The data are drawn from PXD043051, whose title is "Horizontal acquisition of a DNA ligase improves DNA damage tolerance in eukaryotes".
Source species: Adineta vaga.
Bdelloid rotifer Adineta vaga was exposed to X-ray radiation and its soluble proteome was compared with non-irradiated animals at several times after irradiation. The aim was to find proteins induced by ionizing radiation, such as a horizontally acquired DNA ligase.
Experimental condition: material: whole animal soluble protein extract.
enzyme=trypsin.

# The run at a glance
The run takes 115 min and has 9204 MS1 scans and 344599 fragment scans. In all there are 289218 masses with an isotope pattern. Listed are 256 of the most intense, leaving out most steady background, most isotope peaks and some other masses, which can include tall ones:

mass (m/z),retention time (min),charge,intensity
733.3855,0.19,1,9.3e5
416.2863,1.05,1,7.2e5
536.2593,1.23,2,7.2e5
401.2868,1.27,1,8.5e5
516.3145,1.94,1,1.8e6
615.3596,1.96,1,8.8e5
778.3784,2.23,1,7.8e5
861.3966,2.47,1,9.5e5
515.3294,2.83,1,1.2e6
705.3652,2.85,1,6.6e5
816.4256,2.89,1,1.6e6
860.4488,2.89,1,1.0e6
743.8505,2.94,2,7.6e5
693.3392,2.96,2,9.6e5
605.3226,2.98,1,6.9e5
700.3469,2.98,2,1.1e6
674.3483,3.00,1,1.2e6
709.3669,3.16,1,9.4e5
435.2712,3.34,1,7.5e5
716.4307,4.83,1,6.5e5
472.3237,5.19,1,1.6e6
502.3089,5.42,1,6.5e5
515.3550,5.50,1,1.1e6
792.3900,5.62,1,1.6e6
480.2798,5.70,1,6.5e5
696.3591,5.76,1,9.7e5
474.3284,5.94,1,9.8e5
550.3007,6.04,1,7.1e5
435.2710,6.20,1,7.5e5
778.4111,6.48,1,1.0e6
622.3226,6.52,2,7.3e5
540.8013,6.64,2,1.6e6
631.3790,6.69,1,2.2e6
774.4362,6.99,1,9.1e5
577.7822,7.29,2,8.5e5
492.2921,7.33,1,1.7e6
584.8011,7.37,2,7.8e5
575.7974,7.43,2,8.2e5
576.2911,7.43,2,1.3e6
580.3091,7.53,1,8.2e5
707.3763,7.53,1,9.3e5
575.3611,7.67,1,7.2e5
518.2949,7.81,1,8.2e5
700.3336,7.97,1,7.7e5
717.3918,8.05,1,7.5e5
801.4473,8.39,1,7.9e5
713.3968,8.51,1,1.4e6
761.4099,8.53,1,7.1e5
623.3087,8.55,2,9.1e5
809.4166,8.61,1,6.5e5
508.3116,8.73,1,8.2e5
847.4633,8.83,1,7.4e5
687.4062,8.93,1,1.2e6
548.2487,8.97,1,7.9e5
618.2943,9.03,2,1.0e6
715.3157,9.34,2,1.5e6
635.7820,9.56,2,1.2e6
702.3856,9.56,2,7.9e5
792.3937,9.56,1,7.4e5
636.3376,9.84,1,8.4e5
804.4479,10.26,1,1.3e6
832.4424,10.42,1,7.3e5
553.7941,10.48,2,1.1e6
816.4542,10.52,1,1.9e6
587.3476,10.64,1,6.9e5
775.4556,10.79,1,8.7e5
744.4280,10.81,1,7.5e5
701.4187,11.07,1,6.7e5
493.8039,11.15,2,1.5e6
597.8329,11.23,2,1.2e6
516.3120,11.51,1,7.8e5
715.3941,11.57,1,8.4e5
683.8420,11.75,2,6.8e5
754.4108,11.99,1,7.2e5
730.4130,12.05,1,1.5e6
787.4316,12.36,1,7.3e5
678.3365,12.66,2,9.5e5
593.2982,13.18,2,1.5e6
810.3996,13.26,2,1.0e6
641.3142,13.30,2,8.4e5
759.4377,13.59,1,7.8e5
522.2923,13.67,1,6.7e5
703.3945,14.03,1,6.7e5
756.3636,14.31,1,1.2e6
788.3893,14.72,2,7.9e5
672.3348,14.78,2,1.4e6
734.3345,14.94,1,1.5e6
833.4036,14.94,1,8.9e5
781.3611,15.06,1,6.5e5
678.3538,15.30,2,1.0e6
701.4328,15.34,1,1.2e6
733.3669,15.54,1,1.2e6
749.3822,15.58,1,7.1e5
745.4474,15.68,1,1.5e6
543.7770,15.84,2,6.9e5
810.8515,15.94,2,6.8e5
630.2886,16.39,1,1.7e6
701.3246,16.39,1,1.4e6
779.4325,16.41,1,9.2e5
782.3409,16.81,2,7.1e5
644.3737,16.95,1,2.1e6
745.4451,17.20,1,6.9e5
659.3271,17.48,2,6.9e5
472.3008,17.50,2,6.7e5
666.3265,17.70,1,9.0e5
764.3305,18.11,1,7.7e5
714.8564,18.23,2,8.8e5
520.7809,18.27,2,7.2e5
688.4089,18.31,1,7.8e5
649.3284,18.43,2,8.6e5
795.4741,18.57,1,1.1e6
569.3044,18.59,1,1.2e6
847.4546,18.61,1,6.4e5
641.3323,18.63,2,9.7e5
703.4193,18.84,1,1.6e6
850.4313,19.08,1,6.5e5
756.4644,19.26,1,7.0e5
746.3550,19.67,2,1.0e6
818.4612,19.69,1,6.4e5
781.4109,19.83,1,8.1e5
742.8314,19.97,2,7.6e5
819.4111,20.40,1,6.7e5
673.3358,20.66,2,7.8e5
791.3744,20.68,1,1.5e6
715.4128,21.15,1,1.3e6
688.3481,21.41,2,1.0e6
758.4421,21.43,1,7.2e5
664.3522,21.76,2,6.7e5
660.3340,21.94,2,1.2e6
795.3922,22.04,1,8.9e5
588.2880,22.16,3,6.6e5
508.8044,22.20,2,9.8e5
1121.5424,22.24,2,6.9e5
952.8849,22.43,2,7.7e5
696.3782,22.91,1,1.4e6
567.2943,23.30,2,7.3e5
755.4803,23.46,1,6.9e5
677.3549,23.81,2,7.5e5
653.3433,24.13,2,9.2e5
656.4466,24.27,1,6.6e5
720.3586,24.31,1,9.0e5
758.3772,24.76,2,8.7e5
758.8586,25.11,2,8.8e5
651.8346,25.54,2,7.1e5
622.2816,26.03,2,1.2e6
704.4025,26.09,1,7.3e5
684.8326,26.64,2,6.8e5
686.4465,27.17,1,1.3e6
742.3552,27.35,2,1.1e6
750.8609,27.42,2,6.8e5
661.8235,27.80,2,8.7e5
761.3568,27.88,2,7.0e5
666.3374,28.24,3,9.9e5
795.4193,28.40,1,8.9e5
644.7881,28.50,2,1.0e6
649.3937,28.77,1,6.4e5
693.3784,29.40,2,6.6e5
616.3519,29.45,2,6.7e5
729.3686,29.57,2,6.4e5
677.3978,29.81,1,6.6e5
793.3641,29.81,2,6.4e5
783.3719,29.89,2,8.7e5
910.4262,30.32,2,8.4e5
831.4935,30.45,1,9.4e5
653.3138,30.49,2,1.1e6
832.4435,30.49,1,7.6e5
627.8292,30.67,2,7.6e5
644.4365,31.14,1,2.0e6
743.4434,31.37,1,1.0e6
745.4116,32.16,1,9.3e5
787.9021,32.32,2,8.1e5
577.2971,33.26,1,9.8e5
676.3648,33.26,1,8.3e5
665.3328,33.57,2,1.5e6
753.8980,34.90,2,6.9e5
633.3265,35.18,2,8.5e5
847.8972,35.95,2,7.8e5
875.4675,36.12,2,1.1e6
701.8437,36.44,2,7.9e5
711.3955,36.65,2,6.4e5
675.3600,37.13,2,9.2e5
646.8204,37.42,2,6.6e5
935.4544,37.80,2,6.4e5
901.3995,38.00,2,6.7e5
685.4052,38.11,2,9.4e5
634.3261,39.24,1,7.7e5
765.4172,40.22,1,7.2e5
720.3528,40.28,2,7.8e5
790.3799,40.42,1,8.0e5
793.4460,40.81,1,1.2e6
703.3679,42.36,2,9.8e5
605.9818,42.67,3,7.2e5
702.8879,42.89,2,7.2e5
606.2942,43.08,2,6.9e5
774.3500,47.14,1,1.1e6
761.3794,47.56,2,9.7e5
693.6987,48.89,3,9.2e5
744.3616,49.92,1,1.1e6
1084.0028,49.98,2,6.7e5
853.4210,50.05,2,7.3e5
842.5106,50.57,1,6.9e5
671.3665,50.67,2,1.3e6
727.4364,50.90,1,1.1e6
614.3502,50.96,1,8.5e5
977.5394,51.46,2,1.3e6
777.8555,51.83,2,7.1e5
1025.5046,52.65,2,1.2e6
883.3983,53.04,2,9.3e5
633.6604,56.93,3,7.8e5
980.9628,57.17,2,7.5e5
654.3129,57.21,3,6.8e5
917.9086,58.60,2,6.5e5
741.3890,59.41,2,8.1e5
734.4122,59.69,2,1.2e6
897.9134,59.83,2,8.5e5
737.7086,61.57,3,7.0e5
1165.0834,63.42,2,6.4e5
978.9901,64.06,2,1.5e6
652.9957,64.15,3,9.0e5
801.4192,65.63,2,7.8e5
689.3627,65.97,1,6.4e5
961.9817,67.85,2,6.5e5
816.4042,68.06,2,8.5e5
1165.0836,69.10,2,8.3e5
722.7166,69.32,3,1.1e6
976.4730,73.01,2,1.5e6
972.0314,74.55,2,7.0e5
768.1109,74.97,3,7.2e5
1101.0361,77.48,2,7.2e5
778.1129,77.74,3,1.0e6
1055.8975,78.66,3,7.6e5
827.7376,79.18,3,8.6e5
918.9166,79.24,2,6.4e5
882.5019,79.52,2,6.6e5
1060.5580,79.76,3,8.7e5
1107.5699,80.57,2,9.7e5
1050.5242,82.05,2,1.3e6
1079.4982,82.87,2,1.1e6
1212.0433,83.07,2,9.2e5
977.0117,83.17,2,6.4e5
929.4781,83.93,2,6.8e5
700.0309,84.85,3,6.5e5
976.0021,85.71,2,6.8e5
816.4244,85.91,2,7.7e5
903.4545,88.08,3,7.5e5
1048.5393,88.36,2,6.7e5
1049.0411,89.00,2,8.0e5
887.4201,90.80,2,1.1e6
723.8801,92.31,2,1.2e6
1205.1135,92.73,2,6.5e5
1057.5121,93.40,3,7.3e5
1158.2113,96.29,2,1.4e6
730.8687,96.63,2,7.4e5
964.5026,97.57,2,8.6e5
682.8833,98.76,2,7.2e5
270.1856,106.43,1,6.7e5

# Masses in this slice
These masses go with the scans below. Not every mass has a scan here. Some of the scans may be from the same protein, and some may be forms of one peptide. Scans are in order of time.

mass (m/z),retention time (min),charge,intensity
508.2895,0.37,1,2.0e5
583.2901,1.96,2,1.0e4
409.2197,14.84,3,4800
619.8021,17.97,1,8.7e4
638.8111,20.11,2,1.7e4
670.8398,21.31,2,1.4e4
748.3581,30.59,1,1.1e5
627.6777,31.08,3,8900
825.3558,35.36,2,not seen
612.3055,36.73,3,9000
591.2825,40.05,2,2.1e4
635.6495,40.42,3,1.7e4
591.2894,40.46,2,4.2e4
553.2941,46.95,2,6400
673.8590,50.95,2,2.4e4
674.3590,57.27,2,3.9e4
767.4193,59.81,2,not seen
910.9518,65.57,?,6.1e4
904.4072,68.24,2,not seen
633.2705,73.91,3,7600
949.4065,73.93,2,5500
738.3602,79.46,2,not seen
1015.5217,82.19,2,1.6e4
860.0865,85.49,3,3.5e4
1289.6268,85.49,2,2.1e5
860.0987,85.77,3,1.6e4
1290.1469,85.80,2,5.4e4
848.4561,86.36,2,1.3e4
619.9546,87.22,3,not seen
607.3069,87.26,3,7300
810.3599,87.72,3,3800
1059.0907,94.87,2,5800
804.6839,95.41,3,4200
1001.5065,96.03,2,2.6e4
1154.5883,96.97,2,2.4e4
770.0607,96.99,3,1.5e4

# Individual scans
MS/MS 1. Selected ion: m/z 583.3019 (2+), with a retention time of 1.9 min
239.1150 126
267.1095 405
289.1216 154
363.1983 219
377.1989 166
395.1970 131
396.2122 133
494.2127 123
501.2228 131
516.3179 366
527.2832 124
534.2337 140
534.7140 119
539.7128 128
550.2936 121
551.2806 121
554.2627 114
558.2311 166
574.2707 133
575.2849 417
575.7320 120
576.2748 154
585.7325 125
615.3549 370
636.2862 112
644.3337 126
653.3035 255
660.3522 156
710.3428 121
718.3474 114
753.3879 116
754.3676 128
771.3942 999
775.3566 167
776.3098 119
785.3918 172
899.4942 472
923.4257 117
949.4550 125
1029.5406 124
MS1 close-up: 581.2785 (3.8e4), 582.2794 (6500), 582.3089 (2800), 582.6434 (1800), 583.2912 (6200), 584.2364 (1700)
Proposed sequence: HEKPVPDSTR
Probability correct: 70%
Source protein: a variant or close relative of AAA+ ATPase domain-containing protein (EDS130_LOCUS30510, A0A815DJQ3, Adineta ricciae), if the peptide is right
Annotation:
a2	239.1150
b2	267.1095
y3	363.1983
b3-H2O	377.1989
b3	395.1970
y5	575.2849
y7-H2O	753.3879
y7-NH3	754.3676
y7	771.3942
b7-H2O	785.3918
y8	899.4942

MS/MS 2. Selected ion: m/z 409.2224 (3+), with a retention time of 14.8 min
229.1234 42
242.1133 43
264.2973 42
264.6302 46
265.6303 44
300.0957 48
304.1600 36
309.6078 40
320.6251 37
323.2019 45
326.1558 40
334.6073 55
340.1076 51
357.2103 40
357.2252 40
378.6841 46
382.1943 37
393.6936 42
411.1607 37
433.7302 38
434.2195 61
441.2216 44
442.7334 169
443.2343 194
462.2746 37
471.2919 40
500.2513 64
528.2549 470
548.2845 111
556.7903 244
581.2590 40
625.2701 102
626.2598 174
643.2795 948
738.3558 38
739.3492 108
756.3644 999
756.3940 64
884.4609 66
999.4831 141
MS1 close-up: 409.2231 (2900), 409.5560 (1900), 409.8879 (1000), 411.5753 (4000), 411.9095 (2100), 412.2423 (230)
Proposed sequence: ILDKLDSHER
Probability correct: 99%
Source protein: AAA+ ATPase domain-containing protein (EDS130_LOCUS30510, A0A815DJQ3, Adineta ricciae)
Annotation:
y4^2	264.6302
y2	304.1600
y6^2	378.6841
y7-H2O^2	433.7302
y7-NH3^2	434.2195
y3	441.2216
y7^2	442.7334
y8^2	500.2513
y4	528.2549
y9^2	556.7903
y5-H2O	625.2701
y5-NH3	626.2598
y5	643.2795
y6-H2O	738.3558
y6	756.3644
y7	884.4609
y8	999.4831

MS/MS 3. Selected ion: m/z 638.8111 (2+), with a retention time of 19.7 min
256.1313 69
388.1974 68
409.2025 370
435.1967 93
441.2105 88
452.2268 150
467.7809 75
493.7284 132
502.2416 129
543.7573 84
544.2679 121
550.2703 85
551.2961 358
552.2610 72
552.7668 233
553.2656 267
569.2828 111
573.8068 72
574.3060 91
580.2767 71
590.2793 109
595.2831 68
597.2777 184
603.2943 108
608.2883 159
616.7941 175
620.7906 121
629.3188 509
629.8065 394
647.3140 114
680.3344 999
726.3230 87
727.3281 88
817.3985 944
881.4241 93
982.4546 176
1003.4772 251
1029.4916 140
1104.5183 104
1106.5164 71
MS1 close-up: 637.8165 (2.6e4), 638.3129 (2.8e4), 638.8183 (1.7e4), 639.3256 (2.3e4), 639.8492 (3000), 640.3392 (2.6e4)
Proposed sequence: no reliable match

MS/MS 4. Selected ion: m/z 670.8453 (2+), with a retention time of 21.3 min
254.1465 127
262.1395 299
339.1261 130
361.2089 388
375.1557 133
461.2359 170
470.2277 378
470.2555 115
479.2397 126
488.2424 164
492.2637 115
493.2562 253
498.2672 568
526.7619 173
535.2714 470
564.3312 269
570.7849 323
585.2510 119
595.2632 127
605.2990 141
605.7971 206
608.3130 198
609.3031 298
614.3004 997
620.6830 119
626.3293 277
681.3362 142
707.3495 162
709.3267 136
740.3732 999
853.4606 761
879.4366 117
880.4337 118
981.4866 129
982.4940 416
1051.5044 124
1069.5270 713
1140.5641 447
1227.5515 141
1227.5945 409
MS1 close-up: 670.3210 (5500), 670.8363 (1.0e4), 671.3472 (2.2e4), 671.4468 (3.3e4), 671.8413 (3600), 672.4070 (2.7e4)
Proposed sequence: ISASELNQHVDK
Probability correct: 99%
Source protein: AAA+ ATPase domain-containing protein (EDS130_LOCUS30510, A0A815DJQ3, Adineta ricciae)
Annotation:
b3-H2O	254.1465
y2	262.1395
y3	361.2089
b5-H2O	470.2277
int. NQHV	479.2397
y4	498.2672
y9^2	535.2714
y10^2	570.7849
y11-H2O^2	605.2990
y11-H2O^2 M+1	605.7971
y5-H2O	608.3130
y5-NH3	609.3031
y11^2	614.3004
y5	626.3293
y6	740.3732
y7	853.4606
y8	982.4940
y9-H2O	1051.5044
y9	1069.5270
y10	1140.5641
y11	1227.5945

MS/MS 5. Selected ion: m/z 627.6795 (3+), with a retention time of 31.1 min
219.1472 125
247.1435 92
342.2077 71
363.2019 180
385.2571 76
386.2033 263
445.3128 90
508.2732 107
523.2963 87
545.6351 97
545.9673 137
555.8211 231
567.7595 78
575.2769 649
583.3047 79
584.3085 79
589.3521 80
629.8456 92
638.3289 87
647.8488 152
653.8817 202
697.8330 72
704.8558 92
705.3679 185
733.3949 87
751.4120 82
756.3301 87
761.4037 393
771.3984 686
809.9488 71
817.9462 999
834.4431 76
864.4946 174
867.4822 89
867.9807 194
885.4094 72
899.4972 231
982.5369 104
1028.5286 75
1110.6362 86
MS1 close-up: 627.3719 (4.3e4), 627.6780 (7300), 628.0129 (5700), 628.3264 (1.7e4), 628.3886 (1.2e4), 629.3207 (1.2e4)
Proposed sequence: none found

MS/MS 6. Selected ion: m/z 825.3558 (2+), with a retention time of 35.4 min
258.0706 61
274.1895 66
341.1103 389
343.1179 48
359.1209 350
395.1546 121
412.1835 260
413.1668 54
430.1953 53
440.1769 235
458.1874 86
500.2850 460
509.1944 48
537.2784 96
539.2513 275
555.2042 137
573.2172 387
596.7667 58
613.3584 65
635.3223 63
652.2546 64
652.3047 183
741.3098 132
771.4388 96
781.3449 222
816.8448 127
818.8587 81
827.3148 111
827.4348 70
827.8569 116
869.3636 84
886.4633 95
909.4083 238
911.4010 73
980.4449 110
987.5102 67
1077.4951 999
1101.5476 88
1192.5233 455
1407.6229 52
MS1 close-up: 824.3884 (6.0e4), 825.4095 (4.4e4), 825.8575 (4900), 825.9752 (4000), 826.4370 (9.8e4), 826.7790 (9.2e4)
Proposed sequence: ENDVDPAQEDNFTR
Probability correct: 99%
Source protein: a variant or close relative of AAA+ ATPase domain-containing protein (EDS130_LOCUS30510, A0A815DJQ3, Adineta ricciae)
Annotation:
b3-H2O	341.1103
b3	359.1209
int. DPAQ	412.1835
a4	430.1953
b4-H2O	440.1769
b4	458.1874
y4	537.2784
y9^2	539.2513
b5-H2O	555.2042
b5	573.2172
y10^2	596.7667
b6-H2O	652.2546
y5	652.3047
b7	741.3098
y6	781.3449
precursor-NH3^2	816.8448
b8	869.3636
y7	909.4083
y8	980.4449
y9	1077.4951
y10	1192.5233

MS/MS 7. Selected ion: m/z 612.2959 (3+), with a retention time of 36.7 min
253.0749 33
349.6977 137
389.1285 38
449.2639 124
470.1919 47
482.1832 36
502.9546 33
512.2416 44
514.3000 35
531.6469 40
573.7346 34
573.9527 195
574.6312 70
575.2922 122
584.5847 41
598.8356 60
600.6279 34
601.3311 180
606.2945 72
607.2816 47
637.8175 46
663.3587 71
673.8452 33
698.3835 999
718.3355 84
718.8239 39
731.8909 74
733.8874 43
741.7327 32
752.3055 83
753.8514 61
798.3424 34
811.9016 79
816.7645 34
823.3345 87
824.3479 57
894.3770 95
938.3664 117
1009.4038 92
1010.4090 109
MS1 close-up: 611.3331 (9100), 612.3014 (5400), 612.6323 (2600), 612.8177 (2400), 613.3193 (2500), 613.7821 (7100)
Proposed sequence: DPC(cam)HELADAKPSEIPR
Probability correct: 99%
Source protein: AAA+ ATPase domain-containing protein (EDS130_LOCUS30510, A0A815DJQ3, Adineta ricciae)
Annotation:
y6^2	349.6977
y8^2	449.2639
y4	514.3000
y15^3	573.9527
y11^2	598.8356
y5	601.3311
precursor-H2O^3	606.2945
y12^2	663.3587
y6	698.3835
y13^2	731.8909
b6	752.3055
y14^2	811.9016
b7	823.3345
b8	938.3664
b9	1009.4038
b9 M+1	1010.4090

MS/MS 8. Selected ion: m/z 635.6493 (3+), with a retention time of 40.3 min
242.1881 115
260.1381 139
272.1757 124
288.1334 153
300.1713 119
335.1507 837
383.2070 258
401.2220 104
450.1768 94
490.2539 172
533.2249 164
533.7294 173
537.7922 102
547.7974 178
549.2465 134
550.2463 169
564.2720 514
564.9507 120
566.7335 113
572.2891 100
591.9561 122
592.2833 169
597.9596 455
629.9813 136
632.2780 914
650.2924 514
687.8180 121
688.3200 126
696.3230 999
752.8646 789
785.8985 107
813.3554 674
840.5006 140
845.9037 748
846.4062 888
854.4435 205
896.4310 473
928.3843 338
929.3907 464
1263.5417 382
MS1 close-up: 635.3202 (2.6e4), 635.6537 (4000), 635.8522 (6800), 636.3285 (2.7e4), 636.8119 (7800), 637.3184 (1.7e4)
Proposed sequence: ITWLKPTHDYTVDC(cam)R
Probability correct: 99%
Source protein: AAA+ ATPase domain-containing protein (EDS130_LOCUS30510, A0A815DJQ3, Adineta ricciae)
Annotation:
int. LK	242.1881
int. TW-CO	260.1381
int. WL-CO	272.1757
int. TW	288.1334
int. WL	300.1713
y2	335.1507
b3-H2O	383.2070
b3	401.2220
y3	450.1768
y8^2	533.2249
y8^2 M+1	533.7294
b9-H2O^2	537.7922
y4	549.2465
y13^3	564.2720
y10^2	632.2780
y5	650.2924
y11^2	696.3230
y12^2	752.8646
b13^2	785.8985
y6	813.3554
b7	840.5006
y13^2	845.9037
y13^2 M+1	846.4062
y14^2	896.4310
y7	928.3843
y10	1263.5417

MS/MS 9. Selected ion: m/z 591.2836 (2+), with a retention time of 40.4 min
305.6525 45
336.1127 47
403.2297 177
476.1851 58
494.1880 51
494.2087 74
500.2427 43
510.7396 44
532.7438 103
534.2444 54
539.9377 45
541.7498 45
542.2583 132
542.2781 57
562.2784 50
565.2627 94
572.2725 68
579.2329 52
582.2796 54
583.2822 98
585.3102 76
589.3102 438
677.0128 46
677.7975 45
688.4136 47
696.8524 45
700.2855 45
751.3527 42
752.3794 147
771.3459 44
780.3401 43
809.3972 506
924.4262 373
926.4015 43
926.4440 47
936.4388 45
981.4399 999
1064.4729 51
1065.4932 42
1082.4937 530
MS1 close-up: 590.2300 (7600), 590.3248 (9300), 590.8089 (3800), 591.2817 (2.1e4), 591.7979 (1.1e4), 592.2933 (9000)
Proposed sequence: VTGDGYWIDR
Probability correct: 99%
Source protein: Uncharacterized protein (EDS130_LOCUS35121, A0A816CDI1, Adineta ricciae)
Annotation:
y3	403.2297
y9-H2O^2	532.7438
y9^2	541.7498
precursor-H2O^2	582.2796
y4	589.3102
y5	752.3794
y6	809.3972
y7	924.4262
y8	981.4399
y9-H2O	1064.4729
y9	1082.4937

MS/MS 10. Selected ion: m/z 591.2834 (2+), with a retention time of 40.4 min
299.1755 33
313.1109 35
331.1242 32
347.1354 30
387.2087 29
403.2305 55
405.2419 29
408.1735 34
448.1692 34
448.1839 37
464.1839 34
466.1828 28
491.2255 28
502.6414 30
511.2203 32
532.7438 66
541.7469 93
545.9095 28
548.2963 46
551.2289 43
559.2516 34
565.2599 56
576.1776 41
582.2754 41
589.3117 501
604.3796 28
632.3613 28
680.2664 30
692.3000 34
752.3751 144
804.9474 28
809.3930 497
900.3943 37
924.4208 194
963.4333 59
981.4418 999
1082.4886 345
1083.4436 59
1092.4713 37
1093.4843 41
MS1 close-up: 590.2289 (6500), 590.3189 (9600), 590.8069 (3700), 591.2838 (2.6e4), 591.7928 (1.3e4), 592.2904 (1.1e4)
The same precursor as scan 9 and at about the same time. Shared peaks include scan 9's y3, y4, y5, y6, y7, y8, y9 and y9^2.
Proposed sequence: VTGDGYWIDR
Probability correct: 99%
Source protein: Uncharacterized protein (EDS130_LOCUS35121, A0A816CDI1, Adineta ricciae)
Annotation:
int. TGDG	331.1242
y3	403.2305
y8^2	491.2255
y9-H2O^2	532.7438
y9^2	541.7469
precursor-H2O^2	582.2754
y4	589.3117
y5	752.3751
y6	809.3930
y7	924.4208
y8-H2O	963.4333
y8	981.4418
y9	1082.4886

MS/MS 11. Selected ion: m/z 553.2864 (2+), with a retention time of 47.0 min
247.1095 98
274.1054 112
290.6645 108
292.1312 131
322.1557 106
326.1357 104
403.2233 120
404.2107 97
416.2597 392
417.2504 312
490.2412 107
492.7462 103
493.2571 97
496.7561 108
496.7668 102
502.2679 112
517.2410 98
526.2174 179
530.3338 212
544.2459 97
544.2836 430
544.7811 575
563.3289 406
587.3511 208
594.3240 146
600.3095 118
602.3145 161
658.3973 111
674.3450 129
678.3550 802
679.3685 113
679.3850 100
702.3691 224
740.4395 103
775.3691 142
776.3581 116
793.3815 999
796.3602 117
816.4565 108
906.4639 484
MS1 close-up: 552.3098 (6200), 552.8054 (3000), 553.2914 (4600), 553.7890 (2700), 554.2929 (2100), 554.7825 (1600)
Proposed sequence: QALDDFIQR
Probability correct: 99%
Source protein: AAA+ ATPase domain-containing protein (EDS130_LOCUS30510, A0A815DJQ3, Adineta ricciae)
Annotation:
y3	416.2597
b5-NH3	526.2174
precursor-H2O^2	544.2836
precursor-H2O^2 M+1	544.7811
y4	563.3289
y5	678.3550
y6-H2O	775.3691
y6-NH3	776.3581
y6	793.3815
y7	906.4639

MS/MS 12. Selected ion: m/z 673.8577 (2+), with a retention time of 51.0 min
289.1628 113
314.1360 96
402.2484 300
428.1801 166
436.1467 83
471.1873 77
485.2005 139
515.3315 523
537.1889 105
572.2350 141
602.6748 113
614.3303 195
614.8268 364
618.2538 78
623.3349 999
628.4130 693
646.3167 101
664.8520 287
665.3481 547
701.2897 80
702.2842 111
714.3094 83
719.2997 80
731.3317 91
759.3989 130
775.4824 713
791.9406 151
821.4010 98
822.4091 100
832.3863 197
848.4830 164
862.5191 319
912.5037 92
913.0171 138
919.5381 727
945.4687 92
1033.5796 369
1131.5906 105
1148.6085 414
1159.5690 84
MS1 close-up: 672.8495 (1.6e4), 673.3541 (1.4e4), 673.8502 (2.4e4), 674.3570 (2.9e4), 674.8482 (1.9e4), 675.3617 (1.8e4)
Proposed sequence: TPDNGSFIIINR
Probability correct: 99%
Source protein: Uncharacterized protein (EDS130_LOCUS35121, A0A816CDI1, Adineta ricciae)
Annotation:
y2	289.1628
b3	314.1360
y3	402.2484
b4	428.1801
int. PDNGS	471.1873
b5	485.2005
y4	515.3315
b6	572.2350
y11-H2O^2	614.3303
y11-NH3^2	614.8268
int. PDNGSF	618.2538
y11^2	623.3349
y5	628.4130
precursor-H2O^2	664.8520
precursor-NH3^2	665.3481
b7-H2O	701.2897
b7-NH3	702.2842
b7	719.2997
y6	775.4824
b8	832.3863
y7	862.5191
y8	919.5381
b9	945.4687
y9	1033.5796
y10-NH3	1131.5906
y10	1148.6085

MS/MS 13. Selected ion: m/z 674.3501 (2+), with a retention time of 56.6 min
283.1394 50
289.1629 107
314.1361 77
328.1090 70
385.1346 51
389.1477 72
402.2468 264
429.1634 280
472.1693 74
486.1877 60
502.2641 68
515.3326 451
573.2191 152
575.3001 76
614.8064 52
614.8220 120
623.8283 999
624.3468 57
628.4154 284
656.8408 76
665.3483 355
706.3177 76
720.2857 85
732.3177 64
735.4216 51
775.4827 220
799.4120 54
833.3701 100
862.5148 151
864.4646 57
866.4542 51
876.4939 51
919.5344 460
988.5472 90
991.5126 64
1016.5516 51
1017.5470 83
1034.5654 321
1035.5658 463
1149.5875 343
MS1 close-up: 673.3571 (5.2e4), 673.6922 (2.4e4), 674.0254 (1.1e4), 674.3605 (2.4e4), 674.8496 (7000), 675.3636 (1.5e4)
Against scan 12, the neutral mass is about 0.98 Da heavier. Shared peaks include that scan's b3, y2, y3, y4, y5, y6, y7 and y8. Moved by the same mass: scan 12's b4 to 429.1634, b5 to 486.1877, b6 to 573.2191, b7 to 720.2857, b8 to 833.3701.
Proposed sequence: TPDN(deam)GSFIIINR
Probability correct: 99%
Source protein: Uncharacterized protein (EDS130_LOCUS35121, A0A816CDI1, Adineta ricciae)
Annotation:
y2	289.1629
b3	314.1361
int. PDN(deam)G	385.1346
y3	402.2468
b4	429.1634
int. PDN(deam)GS	472.1693
b5	486.1877
y4	515.3326
b6	573.2191
y10^2	575.3001
y11-H2O^2	614.8220
y11^2	623.8283
y5	628.4154
precursor-H2O^2	665.3483
b7	720.2857
y6	775.4827
b8	833.3701
y7	862.5148
y8	919.5344
y9-H2O	1016.5516
y9-NH3	1017.5470
y9	1034.5654
y10	1149.5875

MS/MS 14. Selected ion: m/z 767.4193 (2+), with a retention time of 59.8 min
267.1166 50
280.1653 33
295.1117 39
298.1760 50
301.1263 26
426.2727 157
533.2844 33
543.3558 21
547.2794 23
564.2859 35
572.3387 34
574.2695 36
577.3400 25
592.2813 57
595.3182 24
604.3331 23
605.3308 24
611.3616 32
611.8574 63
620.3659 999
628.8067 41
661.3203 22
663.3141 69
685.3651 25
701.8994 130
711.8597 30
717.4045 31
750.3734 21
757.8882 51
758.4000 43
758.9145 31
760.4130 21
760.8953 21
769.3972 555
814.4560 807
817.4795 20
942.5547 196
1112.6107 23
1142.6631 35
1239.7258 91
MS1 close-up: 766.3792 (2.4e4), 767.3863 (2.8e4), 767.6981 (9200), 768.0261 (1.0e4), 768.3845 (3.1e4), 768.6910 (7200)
Proposed sequence: MYPSLKPLAAWTR
Probability correct: 99%
Source protein: a variant or close relative of AAA+ ATPase domain-containing protein (EDS130_LOCUS30510, A0A815DJQ3, Adineta ricciae)
Annotation:
a2	267.1166
int. PSL-H2O	280.1653
b2	295.1117
int. PSL	298.1760
int. PSLK	426.2727
y4	533.2844
a5	564.2859
b5-H2O	574.2695
b5	592.2813
y11-H2O^2	611.3616
y11-NH3^2	611.8574
y11^2	620.3659
y12^2	701.8994
y6	717.4045
y7	814.4560
y8	942.5547
y10	1142.6631
y11	1239.7258

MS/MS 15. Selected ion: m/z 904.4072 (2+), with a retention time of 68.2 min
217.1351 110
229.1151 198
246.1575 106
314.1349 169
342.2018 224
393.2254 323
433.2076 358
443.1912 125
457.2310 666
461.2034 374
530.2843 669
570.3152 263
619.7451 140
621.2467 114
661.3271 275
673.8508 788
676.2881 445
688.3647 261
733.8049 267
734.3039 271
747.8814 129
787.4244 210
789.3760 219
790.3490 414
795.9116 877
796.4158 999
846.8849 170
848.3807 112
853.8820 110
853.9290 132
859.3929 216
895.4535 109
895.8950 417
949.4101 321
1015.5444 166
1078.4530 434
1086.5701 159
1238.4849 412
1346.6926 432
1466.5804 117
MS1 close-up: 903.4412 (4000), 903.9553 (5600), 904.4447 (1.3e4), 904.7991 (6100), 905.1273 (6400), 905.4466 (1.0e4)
Proposed sequence: DLLDLC(cam)EC(cam)QMHFAR
Probability correct: 99%
Source protein: AAA+ ATPase domain-containing protein (EDS130_LOCUS30510, A0A815DJQ3, Adineta ricciae) (or a close relative)
Annotation:
b2	229.1151
y2	246.1575
b3	342.2018
y3	393.2254
b4	457.2310
y4	530.2843
b5	570.3152
y9^2	619.7451
y5	661.3271
y10^2	676.2881
y11^2	733.8049
y11^2 M+1	734.3039
y6	789.3760
y12^2	790.3490
y13^2	846.8849
b7	859.3929
precursor-NH3^2	895.8950
y7	949.4101
y8	1078.4530
y9	1238.4849
y11	1466.5804

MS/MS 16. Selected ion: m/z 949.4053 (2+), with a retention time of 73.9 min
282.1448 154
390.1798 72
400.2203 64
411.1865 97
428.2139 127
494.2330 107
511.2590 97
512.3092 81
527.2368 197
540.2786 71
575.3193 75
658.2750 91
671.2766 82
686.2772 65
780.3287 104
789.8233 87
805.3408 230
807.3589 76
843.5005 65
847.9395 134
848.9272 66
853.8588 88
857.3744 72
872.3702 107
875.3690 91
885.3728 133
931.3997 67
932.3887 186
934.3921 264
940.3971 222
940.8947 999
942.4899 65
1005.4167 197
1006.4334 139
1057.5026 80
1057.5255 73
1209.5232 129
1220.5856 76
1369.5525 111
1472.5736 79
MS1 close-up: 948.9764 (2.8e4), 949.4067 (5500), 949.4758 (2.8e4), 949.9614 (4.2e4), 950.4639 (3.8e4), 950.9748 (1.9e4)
Proposed sequence: QGLETC(cam)GFAEFMHSFH
Probability correct: 99%
Source protein: Uncharacterized protein (EDS130_LOCUS35121, A0A816CDI1, Adineta ricciae)
Annotation:
b3-NH3	282.1448
y3	390.1798
a4	400.2203
b4-NH3	411.1865
b4	428.2139
b5-H2O	511.2590
y4	527.2368
y5	658.2750
b6-H2O	671.2766
b14-NH3^2	789.8233
y6	805.3408
b8-H2O	875.3690
y15^2	885.3728
y7	934.3921
precursor-H2O^2	940.3971
precursor-NH3^2	940.8947
y8	1005.4167
y10	1209.5232
y11	1369.5525

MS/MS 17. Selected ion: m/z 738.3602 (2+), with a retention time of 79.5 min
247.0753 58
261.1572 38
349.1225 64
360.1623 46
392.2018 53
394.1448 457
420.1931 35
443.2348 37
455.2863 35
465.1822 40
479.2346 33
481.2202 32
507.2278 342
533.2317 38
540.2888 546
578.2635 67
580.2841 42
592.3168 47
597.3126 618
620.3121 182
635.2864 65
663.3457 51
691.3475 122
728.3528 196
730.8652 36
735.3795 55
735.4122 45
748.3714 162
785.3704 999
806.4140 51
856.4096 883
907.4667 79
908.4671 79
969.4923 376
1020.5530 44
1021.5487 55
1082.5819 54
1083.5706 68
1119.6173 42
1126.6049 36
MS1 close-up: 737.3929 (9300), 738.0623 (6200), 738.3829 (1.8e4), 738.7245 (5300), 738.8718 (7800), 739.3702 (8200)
Proposed sequence: DMFLLAGMGPPGGGR
Probability correct: 99%
Source protein: a variant or close relative of AAA+ ATPase domain-containing protein (EDS130_LOCUS30510, A0A815DJQ3, Adineta ricciae)
Annotation:
b2	247.0753
int. MFL	392.2018
b3	394.1448
y10-NH3^2	420.1931
y5	443.2348
a4	479.2346
b4	507.2278
y6	540.2888
y7-NH3	580.2841
a5	592.3168
y7	597.3126
b5	620.3121
b6	691.3475
y8	728.3528
b7	748.3714
y9	785.3704
y10	856.4096
y11	969.4923
y12	1082.5819
Probable co-eluting peptide: EIIVLTAFNAVER (2+, m/z 737.92): b4 455.2863, y6 735.3795, y7 806.4140, y8 907.4667, y9 1020.5530, y10 1119.6173

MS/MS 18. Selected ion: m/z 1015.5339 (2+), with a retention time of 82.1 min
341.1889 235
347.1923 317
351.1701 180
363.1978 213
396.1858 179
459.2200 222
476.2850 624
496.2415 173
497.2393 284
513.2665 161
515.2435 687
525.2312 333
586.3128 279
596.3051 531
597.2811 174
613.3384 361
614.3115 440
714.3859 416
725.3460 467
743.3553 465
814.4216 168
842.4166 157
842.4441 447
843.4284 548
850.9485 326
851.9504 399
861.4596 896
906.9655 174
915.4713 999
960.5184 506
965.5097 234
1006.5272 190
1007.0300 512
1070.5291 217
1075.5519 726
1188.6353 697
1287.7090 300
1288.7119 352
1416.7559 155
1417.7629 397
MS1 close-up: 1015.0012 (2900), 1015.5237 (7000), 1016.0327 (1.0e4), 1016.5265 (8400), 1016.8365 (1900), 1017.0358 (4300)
Proposed sequence: TVEQGVEVLDVFTHLSTR
Probability correct: 99%
Source protein: AAA+ ATPase domain-containing protein (EDS130_LOCUS30510, A0A815DJQ3, Adineta ricciae)
Annotation:
y3	363.1978
y4	476.2850
b5-H2O	497.2393
b5	515.2435
y10-NH3^2	586.3128
b6-H2O	596.3051
b6-NH3	597.2811
y5	613.3384
b6	614.3115
y6	714.3859
b7-H2O	725.3460
b7	743.3553
b8	842.4166
y15-NH3^2	842.4441
y15^2	850.9485
y7	861.4596
y16-NH3^2	906.9655
y16^2	915.4713
y8	960.5184
precursor-H2O^2	1006.5272
precursor-NH3^2	1007.0300
b10	1070.5291
y9	1075.5519
y10	1188.6353
y11	1287.7090
y11 M+1	1288.7119
y12	1416.7559

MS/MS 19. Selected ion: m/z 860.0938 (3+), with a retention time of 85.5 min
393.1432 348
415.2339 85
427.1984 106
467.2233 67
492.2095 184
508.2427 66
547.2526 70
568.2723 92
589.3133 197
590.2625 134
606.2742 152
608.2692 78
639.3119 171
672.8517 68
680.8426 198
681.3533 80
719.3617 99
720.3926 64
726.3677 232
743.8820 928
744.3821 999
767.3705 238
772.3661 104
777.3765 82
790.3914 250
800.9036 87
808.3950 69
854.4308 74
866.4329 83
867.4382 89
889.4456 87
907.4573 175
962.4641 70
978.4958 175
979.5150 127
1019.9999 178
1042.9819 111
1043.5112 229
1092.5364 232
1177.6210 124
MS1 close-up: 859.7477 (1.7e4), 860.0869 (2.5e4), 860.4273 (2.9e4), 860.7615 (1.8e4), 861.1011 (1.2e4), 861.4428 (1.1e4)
Proposed sequence: EPAFYSLVANPPDPTLVQATYQ(deam)R
Probability correct: 95%
Source protein: Uncharacterized protein (EDS130_LOCUS35121, A0A816CDI1, Adineta ricciae)
Annotation:
b4-H2O	427.1984
y3	467.2233
int. PPDPT	508.2427
y4	568.2723
y10^2	589.3133
b5-H2O	590.2625
b5	608.2692
y5	639.3119
y13^2	743.8820
y13^2 M+1	744.3821
y6	767.3705
y14^2	800.9036
b7	808.3950
precursor-NH3^3	854.4308
y7	866.4329
y7 M+1	867.4382
b8-H2O	889.4456
b8	907.4573
b9	978.4958
y8	979.5150
b10	1092.5364
y10	1177.6210

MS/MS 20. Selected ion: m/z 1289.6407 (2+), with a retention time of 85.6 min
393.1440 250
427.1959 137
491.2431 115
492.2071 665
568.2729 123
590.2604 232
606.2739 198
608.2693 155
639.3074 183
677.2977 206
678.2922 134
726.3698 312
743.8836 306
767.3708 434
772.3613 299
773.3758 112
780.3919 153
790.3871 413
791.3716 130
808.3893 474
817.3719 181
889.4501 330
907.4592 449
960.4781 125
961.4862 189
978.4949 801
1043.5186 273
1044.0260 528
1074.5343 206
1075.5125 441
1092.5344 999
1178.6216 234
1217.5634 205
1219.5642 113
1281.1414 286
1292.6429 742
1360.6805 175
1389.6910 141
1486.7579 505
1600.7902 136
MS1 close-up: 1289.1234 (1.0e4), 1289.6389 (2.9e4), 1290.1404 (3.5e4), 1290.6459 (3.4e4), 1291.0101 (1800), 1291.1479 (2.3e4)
Same neutral mass as scan 19, in a different charge state and at about the same time. Shared peaks include that scan's b7, b8, b9, b10, y4, y5, y6 and y13^2.
Proposed sequence: EPAFYSLVANPPDPTLVQATYQ(deam)R
Probability correct: 85%
Source protein: Uncharacterized protein (EDS130_LOCUS35121, A0A816CDI1, Adineta ricciae)
Annotation:
b4-H2O	427.1959
y4	568.2729
b5-H2O	590.2604
b5	608.2693
y5	639.3074
b6-H2O	677.2977
y13^2	743.8836
y6	767.3708
a7	780.3919
b7-H2O	790.3871
b7	808.3893
b8-H2O	889.4501
b8	907.4592
b9-H2O	960.4781
b9	978.4949
b10-H2O	1074.5343
b10-NH3	1075.5125
b10	1092.5344
precursor-NH3^2	1281.1414
y11	1292.6429
y12	1389.6910
y13	1486.7579
y14	1600.7902

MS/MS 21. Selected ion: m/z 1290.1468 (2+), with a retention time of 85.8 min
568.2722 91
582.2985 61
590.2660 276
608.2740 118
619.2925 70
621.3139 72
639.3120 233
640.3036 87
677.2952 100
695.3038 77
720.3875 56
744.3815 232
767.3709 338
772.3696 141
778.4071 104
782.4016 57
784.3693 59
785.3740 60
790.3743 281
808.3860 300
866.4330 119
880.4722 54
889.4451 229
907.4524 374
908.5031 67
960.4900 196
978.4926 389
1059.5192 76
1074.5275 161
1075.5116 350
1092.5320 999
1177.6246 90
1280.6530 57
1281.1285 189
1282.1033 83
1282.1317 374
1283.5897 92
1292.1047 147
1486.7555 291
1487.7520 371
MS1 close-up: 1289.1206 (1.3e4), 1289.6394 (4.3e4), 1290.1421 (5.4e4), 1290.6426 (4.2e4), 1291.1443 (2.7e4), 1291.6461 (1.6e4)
Proposed sequence: EPAFYSLVANPPDPTLVQATYQ(deam)R as its M+1 isotope
Probability correct: 85%
Source protein: Uncharacterized protein (EDS130_LOCUS35121, A0A816CDI1, Adineta ricciae)
Annotation:
y4	568.2722
b5-H2O	590.2660
b5	608.2740
y5	639.3120
b6-H2O	677.2952
b6	695.3038
y6	767.3709
b7-H2O	790.3743
b7	808.3860
y7	866.4330
b8-H2O	889.4451
b8	907.4524
b9-H2O	960.4900
b9	978.4926
b10-H2O	1074.5275
b10-NH3	1075.5116
b10	1092.5320
y10	1177.6246
precursor-H2O^2	1280.6530
precursor-NH3^2	1281.1285
y13	1486.7555
y13 M+1	1487.7520

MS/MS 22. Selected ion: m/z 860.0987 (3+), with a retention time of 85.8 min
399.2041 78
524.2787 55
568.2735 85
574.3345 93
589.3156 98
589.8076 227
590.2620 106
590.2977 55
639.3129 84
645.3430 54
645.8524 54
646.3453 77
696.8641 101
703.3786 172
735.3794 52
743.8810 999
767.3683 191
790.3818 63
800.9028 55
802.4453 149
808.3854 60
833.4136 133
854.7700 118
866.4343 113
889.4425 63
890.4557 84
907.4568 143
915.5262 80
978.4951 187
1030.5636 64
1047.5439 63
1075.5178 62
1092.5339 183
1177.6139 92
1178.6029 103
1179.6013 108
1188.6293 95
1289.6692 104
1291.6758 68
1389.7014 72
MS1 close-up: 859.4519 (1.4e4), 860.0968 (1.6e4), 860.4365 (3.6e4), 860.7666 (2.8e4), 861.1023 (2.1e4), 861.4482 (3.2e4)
The same neutral mass as scan 20, at another charge and at about the same time. The peaks in common include scan 20's b8, b9, b10, y4, y5, y6, y12 and y13^2.
Proposed sequence: EPAFYSLVANPPDPTLVQATYQ(deam)R
Probability correct: 85%
Source protein: Uncharacterized protein (EDS130_LOCUS35121, A0A816CDI1, Adineta ricciae)
Annotation:
y4	568.2735
y10^2	589.3156
b5-H2O	590.2620
y5	639.3129
y13^2	743.8810
y6	767.3683
b7-H2O	790.3818
y14^2	800.9028
b7	808.3854
y7	866.4343
b8-H2O	889.4425
b8	907.4568
b9	978.4951
b10-NH3	1075.5178
b10	1092.5339
y10	1177.6139
y12	1389.7014

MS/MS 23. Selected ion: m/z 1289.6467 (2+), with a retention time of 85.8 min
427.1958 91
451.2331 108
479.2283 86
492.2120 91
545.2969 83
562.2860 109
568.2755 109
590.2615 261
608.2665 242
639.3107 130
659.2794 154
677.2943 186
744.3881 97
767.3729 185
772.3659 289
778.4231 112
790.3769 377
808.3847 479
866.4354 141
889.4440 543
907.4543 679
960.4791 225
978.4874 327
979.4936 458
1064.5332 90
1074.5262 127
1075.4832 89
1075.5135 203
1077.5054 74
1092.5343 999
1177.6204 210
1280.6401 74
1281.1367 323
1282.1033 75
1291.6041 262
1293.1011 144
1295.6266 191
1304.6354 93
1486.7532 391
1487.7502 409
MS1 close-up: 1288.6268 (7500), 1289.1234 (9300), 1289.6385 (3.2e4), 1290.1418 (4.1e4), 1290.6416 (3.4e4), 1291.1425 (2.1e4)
Same neutral mass as scan 22, in a different charge state and at about the same time. Shared peaks include that scan's b8, b9, b10, y4, y5, y6, y7 and y10.
Proposed sequence: EPAFYSLVANPPDPTLVQATYQ(deam)R
Probability correct: 75%
Other contenders: EPAFYSLVANPPDPTLVQATYQR(cit) - 10%
Same sequence; the site is what is uncertain.
Source protein: Uncharacterized protein (EDS130_LOCUS35121, A0A816CDI1, Adineta ricciae)
Annotation, assuming the first:
b4-H2O	427.1958
int. PAFY	479.2283
y4	568.2755
b5-H2O	590.2615
b5	608.2665
y5	639.3107
b6-H2O	677.2943
y6	767.3729
b7-H2O	790.3769
b7	808.3847
y7	866.4354
b8-H2O	889.4440
b8	907.4543
b9-H2O	960.4791
b9	978.4874
a10	1064.5332
b10-H2O	1074.5262
b10-NH3	1075.5135
b10	1092.5343
y10	1177.6204
precursor-H2O^2	1280.6401
precursor-NH3^2	1281.1367
y13	1486.7532
y13 M+1	1487.7502

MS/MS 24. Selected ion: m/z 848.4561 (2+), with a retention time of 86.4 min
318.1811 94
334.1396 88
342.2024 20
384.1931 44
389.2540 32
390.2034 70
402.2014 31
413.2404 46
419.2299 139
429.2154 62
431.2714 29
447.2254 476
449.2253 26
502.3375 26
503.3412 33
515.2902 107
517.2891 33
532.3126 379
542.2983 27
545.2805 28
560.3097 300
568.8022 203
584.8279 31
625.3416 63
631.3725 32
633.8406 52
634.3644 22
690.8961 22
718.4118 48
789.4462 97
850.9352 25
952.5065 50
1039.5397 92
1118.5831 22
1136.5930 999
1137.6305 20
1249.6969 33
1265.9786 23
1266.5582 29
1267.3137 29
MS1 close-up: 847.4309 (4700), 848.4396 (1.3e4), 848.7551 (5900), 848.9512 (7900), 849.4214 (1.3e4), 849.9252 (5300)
Proposed sequence: LGFEIPSYASEILTR
Probability correct: 99%
Source protein: AAA+ ATPase domain-containing protein (EDS130_LOCUS30510, A0A815DJQ3, Adineta ricciae)
Annotation:
b3	318.1811
int. GFE	334.1396
y3	389.2540
int. FEI	390.2034
a4	419.2299
b4-H2O	429.2154
b4	447.2254
y4	502.3375
a5	532.3126
b5-H2O	542.2983
b5	560.3097
y10^2	568.8022
y11^2	625.3416
y5	631.3725
y6	718.4118
y7	789.4462
y8	952.5065
y9	1039.5397
y10-H2O	1118.5831
y10	1136.5930
y11	1249.6969

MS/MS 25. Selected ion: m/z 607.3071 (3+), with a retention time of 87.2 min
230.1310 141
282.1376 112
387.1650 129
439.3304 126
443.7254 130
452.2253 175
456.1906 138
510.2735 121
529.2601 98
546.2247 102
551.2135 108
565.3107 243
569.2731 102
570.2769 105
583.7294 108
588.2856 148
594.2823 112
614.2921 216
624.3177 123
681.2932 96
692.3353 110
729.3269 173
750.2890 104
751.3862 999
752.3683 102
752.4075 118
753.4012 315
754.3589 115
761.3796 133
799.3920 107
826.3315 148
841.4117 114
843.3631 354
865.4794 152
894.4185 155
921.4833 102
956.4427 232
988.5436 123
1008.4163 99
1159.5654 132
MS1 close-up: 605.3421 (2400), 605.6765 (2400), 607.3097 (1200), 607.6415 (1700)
Proposed sequence: WAENIDNIIWLYNR
Probability correct: 99%
Source protein: Uncharacterized protein (EDS130_LOCUS35121, A0A816CDI1, Adineta ricciae)
Annotation:
a2	230.1310
b3	387.1650
y3	452.2253
y4	565.3107
b5	614.2921
b6	729.3269
y5	751.3862
b7-NH3	826.3315
b7	843.3631
b8	956.4427

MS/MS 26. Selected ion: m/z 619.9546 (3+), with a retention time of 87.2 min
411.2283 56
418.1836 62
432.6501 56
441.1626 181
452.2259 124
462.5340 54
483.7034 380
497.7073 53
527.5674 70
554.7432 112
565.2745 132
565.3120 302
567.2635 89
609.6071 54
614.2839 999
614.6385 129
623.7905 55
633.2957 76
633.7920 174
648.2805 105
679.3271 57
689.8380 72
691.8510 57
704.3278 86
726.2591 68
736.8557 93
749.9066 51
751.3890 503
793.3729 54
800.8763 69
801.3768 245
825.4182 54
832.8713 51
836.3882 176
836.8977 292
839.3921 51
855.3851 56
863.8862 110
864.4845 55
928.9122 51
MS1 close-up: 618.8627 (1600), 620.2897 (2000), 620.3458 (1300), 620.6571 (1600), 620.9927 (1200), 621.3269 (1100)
Relative to scan 25, this peptide measures about 37.94 Da heavier. Recurring here: scan 25's b5, y3, y4 and y5.
Proposed sequence: WAENIDNIIWLYNR plus a calcium ion in place of two protons (+37.947 Da), site not determined
Probability correct: 90%
Source protein: Uncharacterized protein (EDS130_LOCUS35121, A0A816CDI1, Adineta ricciae)
Annotation:
y3	452.2259
y4	565.3120
b5	614.2839
y10^2	679.3271
y5	751.3890
y12^2	800.8763
y13^2	836.3882
y6	864.4845

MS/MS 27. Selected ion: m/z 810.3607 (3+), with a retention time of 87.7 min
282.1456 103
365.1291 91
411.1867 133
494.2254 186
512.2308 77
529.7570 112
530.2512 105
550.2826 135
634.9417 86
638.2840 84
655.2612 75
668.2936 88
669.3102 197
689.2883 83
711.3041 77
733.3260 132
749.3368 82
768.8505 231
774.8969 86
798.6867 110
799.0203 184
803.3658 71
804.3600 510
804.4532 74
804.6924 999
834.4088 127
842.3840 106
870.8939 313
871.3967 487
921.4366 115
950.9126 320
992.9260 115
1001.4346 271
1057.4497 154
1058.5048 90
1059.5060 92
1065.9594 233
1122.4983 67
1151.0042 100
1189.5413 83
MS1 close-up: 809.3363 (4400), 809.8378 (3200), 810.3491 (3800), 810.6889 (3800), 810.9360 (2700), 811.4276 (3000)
Against scan 16, this peptide measures about 531.26 Da heavier. Moved by the same mass, divided by the ion's charge: scan 16's y3 to 921.4366 (y7 here), y4 to 1058.5048 (y8 here), y5 to 1189.5413 (y9 here), y15^2 to 1151.0042 (y19^2 here).
Proposed sequence: QGLETC(cam)GFAEFMHSFHMLMR
Probability correct: 99%
Source protein: Uncharacterized protein (EDS130_LOCUS35121, A0A816CDI1, Adineta ricciae)
Annotation:
b3-NH3	282.1456
int. C(cam)GF	365.1291
b4-NH3	411.1867
b5-NH3	512.2308
y8^2	529.7570
y4	550.2826
b6	689.2883
y11^2	733.3260
y12^2	768.8505
precursor-H2O^3	804.3600
precursor-NH3^3	804.6924
y6	834.4088
y13^2	842.3840
y14^2	870.8939
y14^2 M+1	871.3967
y7	921.4366
y15^2	950.9126
y16-NH3^2	992.9260
y16^2	1001.4346
y17-NH3^2	1057.4497
y8	1058.5048
y8 M+1	1059.5060
y17^2	1065.9594
y18^2	1122.4983
y19^2	1151.0042
y9	1189.5413

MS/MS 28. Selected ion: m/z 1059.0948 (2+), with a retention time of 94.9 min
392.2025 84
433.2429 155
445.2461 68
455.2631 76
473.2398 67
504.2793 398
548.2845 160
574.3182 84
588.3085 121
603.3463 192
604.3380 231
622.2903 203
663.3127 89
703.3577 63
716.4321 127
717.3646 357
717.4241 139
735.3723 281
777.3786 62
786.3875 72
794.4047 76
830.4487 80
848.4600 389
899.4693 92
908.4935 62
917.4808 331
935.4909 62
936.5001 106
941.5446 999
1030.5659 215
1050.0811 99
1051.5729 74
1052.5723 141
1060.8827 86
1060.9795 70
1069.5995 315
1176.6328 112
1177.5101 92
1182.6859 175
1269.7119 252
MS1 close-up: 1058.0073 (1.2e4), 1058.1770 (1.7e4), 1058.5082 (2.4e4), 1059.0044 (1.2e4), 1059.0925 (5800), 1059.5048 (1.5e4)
Proposed sequence: unknown

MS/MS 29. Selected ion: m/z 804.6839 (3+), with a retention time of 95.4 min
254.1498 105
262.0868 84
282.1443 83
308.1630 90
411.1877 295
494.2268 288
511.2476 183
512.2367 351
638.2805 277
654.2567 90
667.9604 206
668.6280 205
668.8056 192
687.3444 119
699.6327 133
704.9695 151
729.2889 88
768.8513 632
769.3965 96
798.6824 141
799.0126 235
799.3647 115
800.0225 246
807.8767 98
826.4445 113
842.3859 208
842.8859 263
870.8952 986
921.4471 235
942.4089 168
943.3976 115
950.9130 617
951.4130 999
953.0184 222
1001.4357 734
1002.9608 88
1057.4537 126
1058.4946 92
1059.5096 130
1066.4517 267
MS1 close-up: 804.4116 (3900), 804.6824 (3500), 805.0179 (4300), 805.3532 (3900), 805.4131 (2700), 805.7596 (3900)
Relative to scan 27, the neutral mass is about 17.03 Da lighter. Shared peaks include that scan's y7, y12^2, y13^2, y14^2, y15^2 and y16^2.
Proposed sequence: (pyro)-QGLETC(cam)GFAEFMHSFHMLMR
Probability correct: 99%
Source protein: Uncharacterized protein (EDS130_LOCUS35121, A0A816CDI1, Adineta ricciae)
Annotation:
a3	254.1498
int. TC(cam)	262.0868
b3	282.1443
b4	411.1877
b5-H2O	494.2268
b5	512.2367
b6-H2O	654.2567
y10^2	668.8056
y5	687.3444
b7	729.2889
y12^2	768.8513
precursor-H2O^3	798.6824
precursor-NH3^3	799.0126
y13^2	842.3859
y13^2 M+1	842.8859
y14^2	870.8952
y7	921.4471
y15^2	950.9130
y15^2 M+1	951.4130
y16^2	1001.4357

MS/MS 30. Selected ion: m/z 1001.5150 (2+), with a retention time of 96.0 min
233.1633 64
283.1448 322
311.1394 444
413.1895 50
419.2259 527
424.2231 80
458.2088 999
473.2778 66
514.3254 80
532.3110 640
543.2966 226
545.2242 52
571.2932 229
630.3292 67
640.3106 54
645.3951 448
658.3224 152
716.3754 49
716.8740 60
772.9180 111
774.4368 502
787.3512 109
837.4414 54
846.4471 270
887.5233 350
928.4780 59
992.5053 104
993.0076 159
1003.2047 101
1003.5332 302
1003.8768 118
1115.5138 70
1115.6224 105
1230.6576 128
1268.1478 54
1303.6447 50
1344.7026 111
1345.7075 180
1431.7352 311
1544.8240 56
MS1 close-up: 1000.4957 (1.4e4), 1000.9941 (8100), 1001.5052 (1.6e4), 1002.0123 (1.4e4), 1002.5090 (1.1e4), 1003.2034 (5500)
Proposed sequence: FYFISNDDLLEILGQSK
Probability correct: 99%
Source protein: a variant or close relative of AAA+ ATPase domain-containing protein (EDS130_LOCUS30510, A0A815DJQ3, Adineta ricciae)
Annotation:
a2	283.1448
b2	311.1394
y4	419.2259
int. YFI	424.2231
b3	458.2088
y5	532.3110
a4	543.2966
b4	571.2932
a5	630.3292
b5-H2O	640.3106
y6	645.3951
b5	658.3224
y13^2	716.3754
y13^2 M+1	716.8740
y14^2	772.9180
y7	774.4368
y15-H2O^2	837.4414
y15^2	846.4471
y8	887.5233
precursor-H2O^2	992.5053
precursor-NH3^2	993.0076
b9	1115.5138
y10	1115.6224
y11	1230.6576
y12	1344.7026
y12 M+1	1345.7075
y13	1431.7352
y14	1544.8240

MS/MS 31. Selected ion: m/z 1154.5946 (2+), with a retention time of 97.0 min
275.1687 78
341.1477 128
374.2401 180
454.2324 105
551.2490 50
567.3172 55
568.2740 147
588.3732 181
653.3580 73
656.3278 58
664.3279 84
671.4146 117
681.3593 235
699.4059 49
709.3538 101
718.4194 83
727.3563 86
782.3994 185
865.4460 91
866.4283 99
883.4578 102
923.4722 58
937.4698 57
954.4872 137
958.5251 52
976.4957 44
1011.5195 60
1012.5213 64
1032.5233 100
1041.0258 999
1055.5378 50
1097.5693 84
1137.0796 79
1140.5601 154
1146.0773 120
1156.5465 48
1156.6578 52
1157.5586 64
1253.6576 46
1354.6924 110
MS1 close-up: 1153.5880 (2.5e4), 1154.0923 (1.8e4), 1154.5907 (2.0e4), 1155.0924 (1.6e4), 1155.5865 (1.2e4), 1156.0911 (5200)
Proposed sequence: NLPDQLTTATIEMYETIVQK
Probability correct: 99%
Source protein: a variant or close relative of AAA+ ATPase domain-containing protein (EDS130_LOCUS30510, A0A815DJQ3, Adineta ricciae)
Annotation:
y2	275.1687
int. PDQ	341.1477
y3	374.2401
int. LPDQ	454.2324
b5-NH3	551.2490
b5	568.2740
y5	588.3732
a6	653.3580
int. PDQLTT	656.3278
b6-NH3	664.3279
b6	681.3593
y6-H2O	699.4059
b7	782.3994
b8-H2O	865.4460
b8-NH3	866.4283
b8	883.4578
b9-NH3	937.4698
b9	954.4872
y8	1011.5195
y8 M+1	1012.5213
y18-NH3^2	1032.5233
y18^2	1041.0258
b10	1055.5378
y19^2	1097.5693
y9	1140.5601
precursor-NH3^2	1146.0773
y10	1253.6576
y11	1354.6924

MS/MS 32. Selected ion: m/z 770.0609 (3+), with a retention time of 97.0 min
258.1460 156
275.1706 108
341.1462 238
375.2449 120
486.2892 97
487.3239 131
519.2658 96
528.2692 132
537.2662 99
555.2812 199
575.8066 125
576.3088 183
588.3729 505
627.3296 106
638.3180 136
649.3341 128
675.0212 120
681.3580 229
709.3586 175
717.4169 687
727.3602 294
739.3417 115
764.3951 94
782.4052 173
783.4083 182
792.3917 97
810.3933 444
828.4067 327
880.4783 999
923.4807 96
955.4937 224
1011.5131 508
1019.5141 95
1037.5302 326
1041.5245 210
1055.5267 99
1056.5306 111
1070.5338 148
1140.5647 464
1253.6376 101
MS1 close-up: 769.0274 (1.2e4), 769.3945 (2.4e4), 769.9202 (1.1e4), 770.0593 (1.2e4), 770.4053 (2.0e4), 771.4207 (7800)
Same neutral mass as scan 31, in a different charge state and at about the same time. Recurring here: scan 31's b6, b7, b10, y2, y5, y8, y9 and y10.
Proposed sequence: NLPDQLTTATIEMYETIVQK
Probability correct: 99%
Source protein: a variant or close relative of AAA+ ATPase domain-containing protein (EDS130_LOCUS30510, A0A815DJQ3, Adineta ricciae)
Annotation:
y2-NH3	258.1460
y2	275.1706
int. PDQ	341.1462
y4	487.3239
int. PDQLT	555.2812
y5	588.3729
y10^2	627.3296
b6	681.3580
y6	717.4169
precursor-NH3^3	764.3951
b7	782.4052
y7	880.4783
y8	1011.5131
b10-H2O	1037.5302
b10	1055.5267
b10 M+1	1056.5306
y9	1140.5647
y10	1253.6376

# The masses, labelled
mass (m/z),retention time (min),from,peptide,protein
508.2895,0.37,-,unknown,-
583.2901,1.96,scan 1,HEKPVPDSTR (uncertain),"a variant or close relative of AAA+ ATPase domain-containing protein (A0A815DJQ3), if the peptide is right"
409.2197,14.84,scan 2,ILDKLDSHER,AAA+ ATPase domain-containing protein (A0A815DJQ3)
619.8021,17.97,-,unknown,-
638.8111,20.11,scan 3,unknown,-
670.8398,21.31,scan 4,ISASELNQHVDK,AAA+ ATPase domain-containing protein (A0A815DJQ3)
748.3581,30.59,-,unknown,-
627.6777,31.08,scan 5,unknown,-
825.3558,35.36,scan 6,ENDVDPAQEDNFTR,a variant or close relative of AAA+ ATPase domain-containing protein (A0A815DJQ3)
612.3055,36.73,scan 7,DPC(cam)HELADAKPSEIPR,AAA+ ATPase domain-containing protein (A0A815DJQ3)
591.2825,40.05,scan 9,VTGDGYWIDR,Uncharacterized protein (A0A816CDI1)
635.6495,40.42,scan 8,ITWLKPTHDYTVDC(cam)R,AAA+ ATPase domain-containing protein (A0A815DJQ3)
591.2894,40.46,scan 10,VTGDGYWIDR,Uncharacterized protein (A0A816CDI1)
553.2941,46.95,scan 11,QALDDFIQR,AAA+ ATPase domain-containing protein (A0A815DJQ3)
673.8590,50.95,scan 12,TPDNGSFIIINR,Uncharacterized protein (A0A816CDI1)
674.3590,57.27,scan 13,TPDN(deam)GSFIIINR,Uncharacterized protein (A0A816CDI1)
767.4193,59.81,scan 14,MYPSLKPLAAWTR,a variant or close relative of AAA+ ATPase domain-containing protein (A0A815DJQ3)
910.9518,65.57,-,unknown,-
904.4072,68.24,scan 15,DLLDLC(cam)EC(cam)QMHFAR,AAA+ ATPase domain-containing protein (A0A815DJQ3) (or a close relative)
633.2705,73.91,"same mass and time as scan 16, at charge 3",QGLETC(cam)GFAEFMHSFH,Uncharacterized protein (A0A816CDI1)
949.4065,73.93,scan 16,QGLETC(cam)GFAEFMHSFH,Uncharacterized protein (A0A816CDI1)
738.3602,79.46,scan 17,DMFLLAGMGPPGGGR,a variant or close relative of AAA+ ATPase domain-containing protein (A0A815DJQ3)
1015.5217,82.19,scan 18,TVEQGVEVLDVFTHLSTR,AAA+ ATPase domain-containing protein (A0A815DJQ3)
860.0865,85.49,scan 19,EPAFYSLVANPPDPTLVQATYQ(deam)R,Uncharacterized protein (A0A816CDI1)
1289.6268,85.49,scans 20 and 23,EPAFYSLVANPPDPTLVQATYQ(deam)R,Uncharacterized protein (A0A816CDI1)
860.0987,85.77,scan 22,EPAFYSLVANPPDPTLVQATYQ(deam)R,Uncharacterized protein (A0A816CDI1)
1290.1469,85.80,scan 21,EPAFYSLVANPPDPTLVQATYQ(deam)R as its M+1 isotope,Uncharacterized protein (A0A816CDI1)
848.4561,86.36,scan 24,LGFEIPSYASEILTR,AAA+ ATPase domain-containing protein (A0A815DJQ3)
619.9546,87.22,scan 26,WAENIDNIIWLYNR with a calcium ion in place of two protons (+37.947 Da) (unlocalised),Uncharacterized protein (A0A816CDI1)
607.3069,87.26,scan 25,WAENIDNIIWLYNR,Uncharacterized protein (A0A816CDI1)
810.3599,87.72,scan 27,QGLETC(cam)GFAEFMHSFHMLMR,Uncharacterized protein (A0A816CDI1)
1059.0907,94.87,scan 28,unknown,-
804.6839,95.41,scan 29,(pyro)-QGLETC(cam)GFAEFMHSFHMLMR,Uncharacterized protein (A0A816CDI1)
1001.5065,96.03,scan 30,FYFISNDDLLEILGQSK,a variant or close relative of AAA+ ATPase domain-containing protein (A0A815DJQ3)
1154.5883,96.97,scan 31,NLPDQLTTATIEMYETIVQK,a variant or close relative of AAA+ ATPase domain-containing protein (A0A815DJQ3)
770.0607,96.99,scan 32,NLPDQLTTATIEMYETIVQK,a variant or close relative of AAA+ ATPase domain-containing protein (A0A815DJQ3)

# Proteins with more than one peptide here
- Scans 2, 4, 6, 7, 8, 11, 14, 15, 17, 18, 24, 30, 31 and 32: 13 peptides of AAA+ ATPase domain-containing protein (EDS130_LOCUS30510, A0A815DJQ3, Adineta ricciae) or of its close relatives. Scan 1 may belong here too.
- Scans 9, 10, 12, 13, 16, 19, 20, 21, 22, 23, 25, 26, 27 and 29: 6 peptides of Uncharacterized protein (EDS130_LOCUS35121, A0A816CDI1, Adineta ricciae). These scans cover residues 192-205, 244-266, 297-326 and 486-497 of its 653 residues.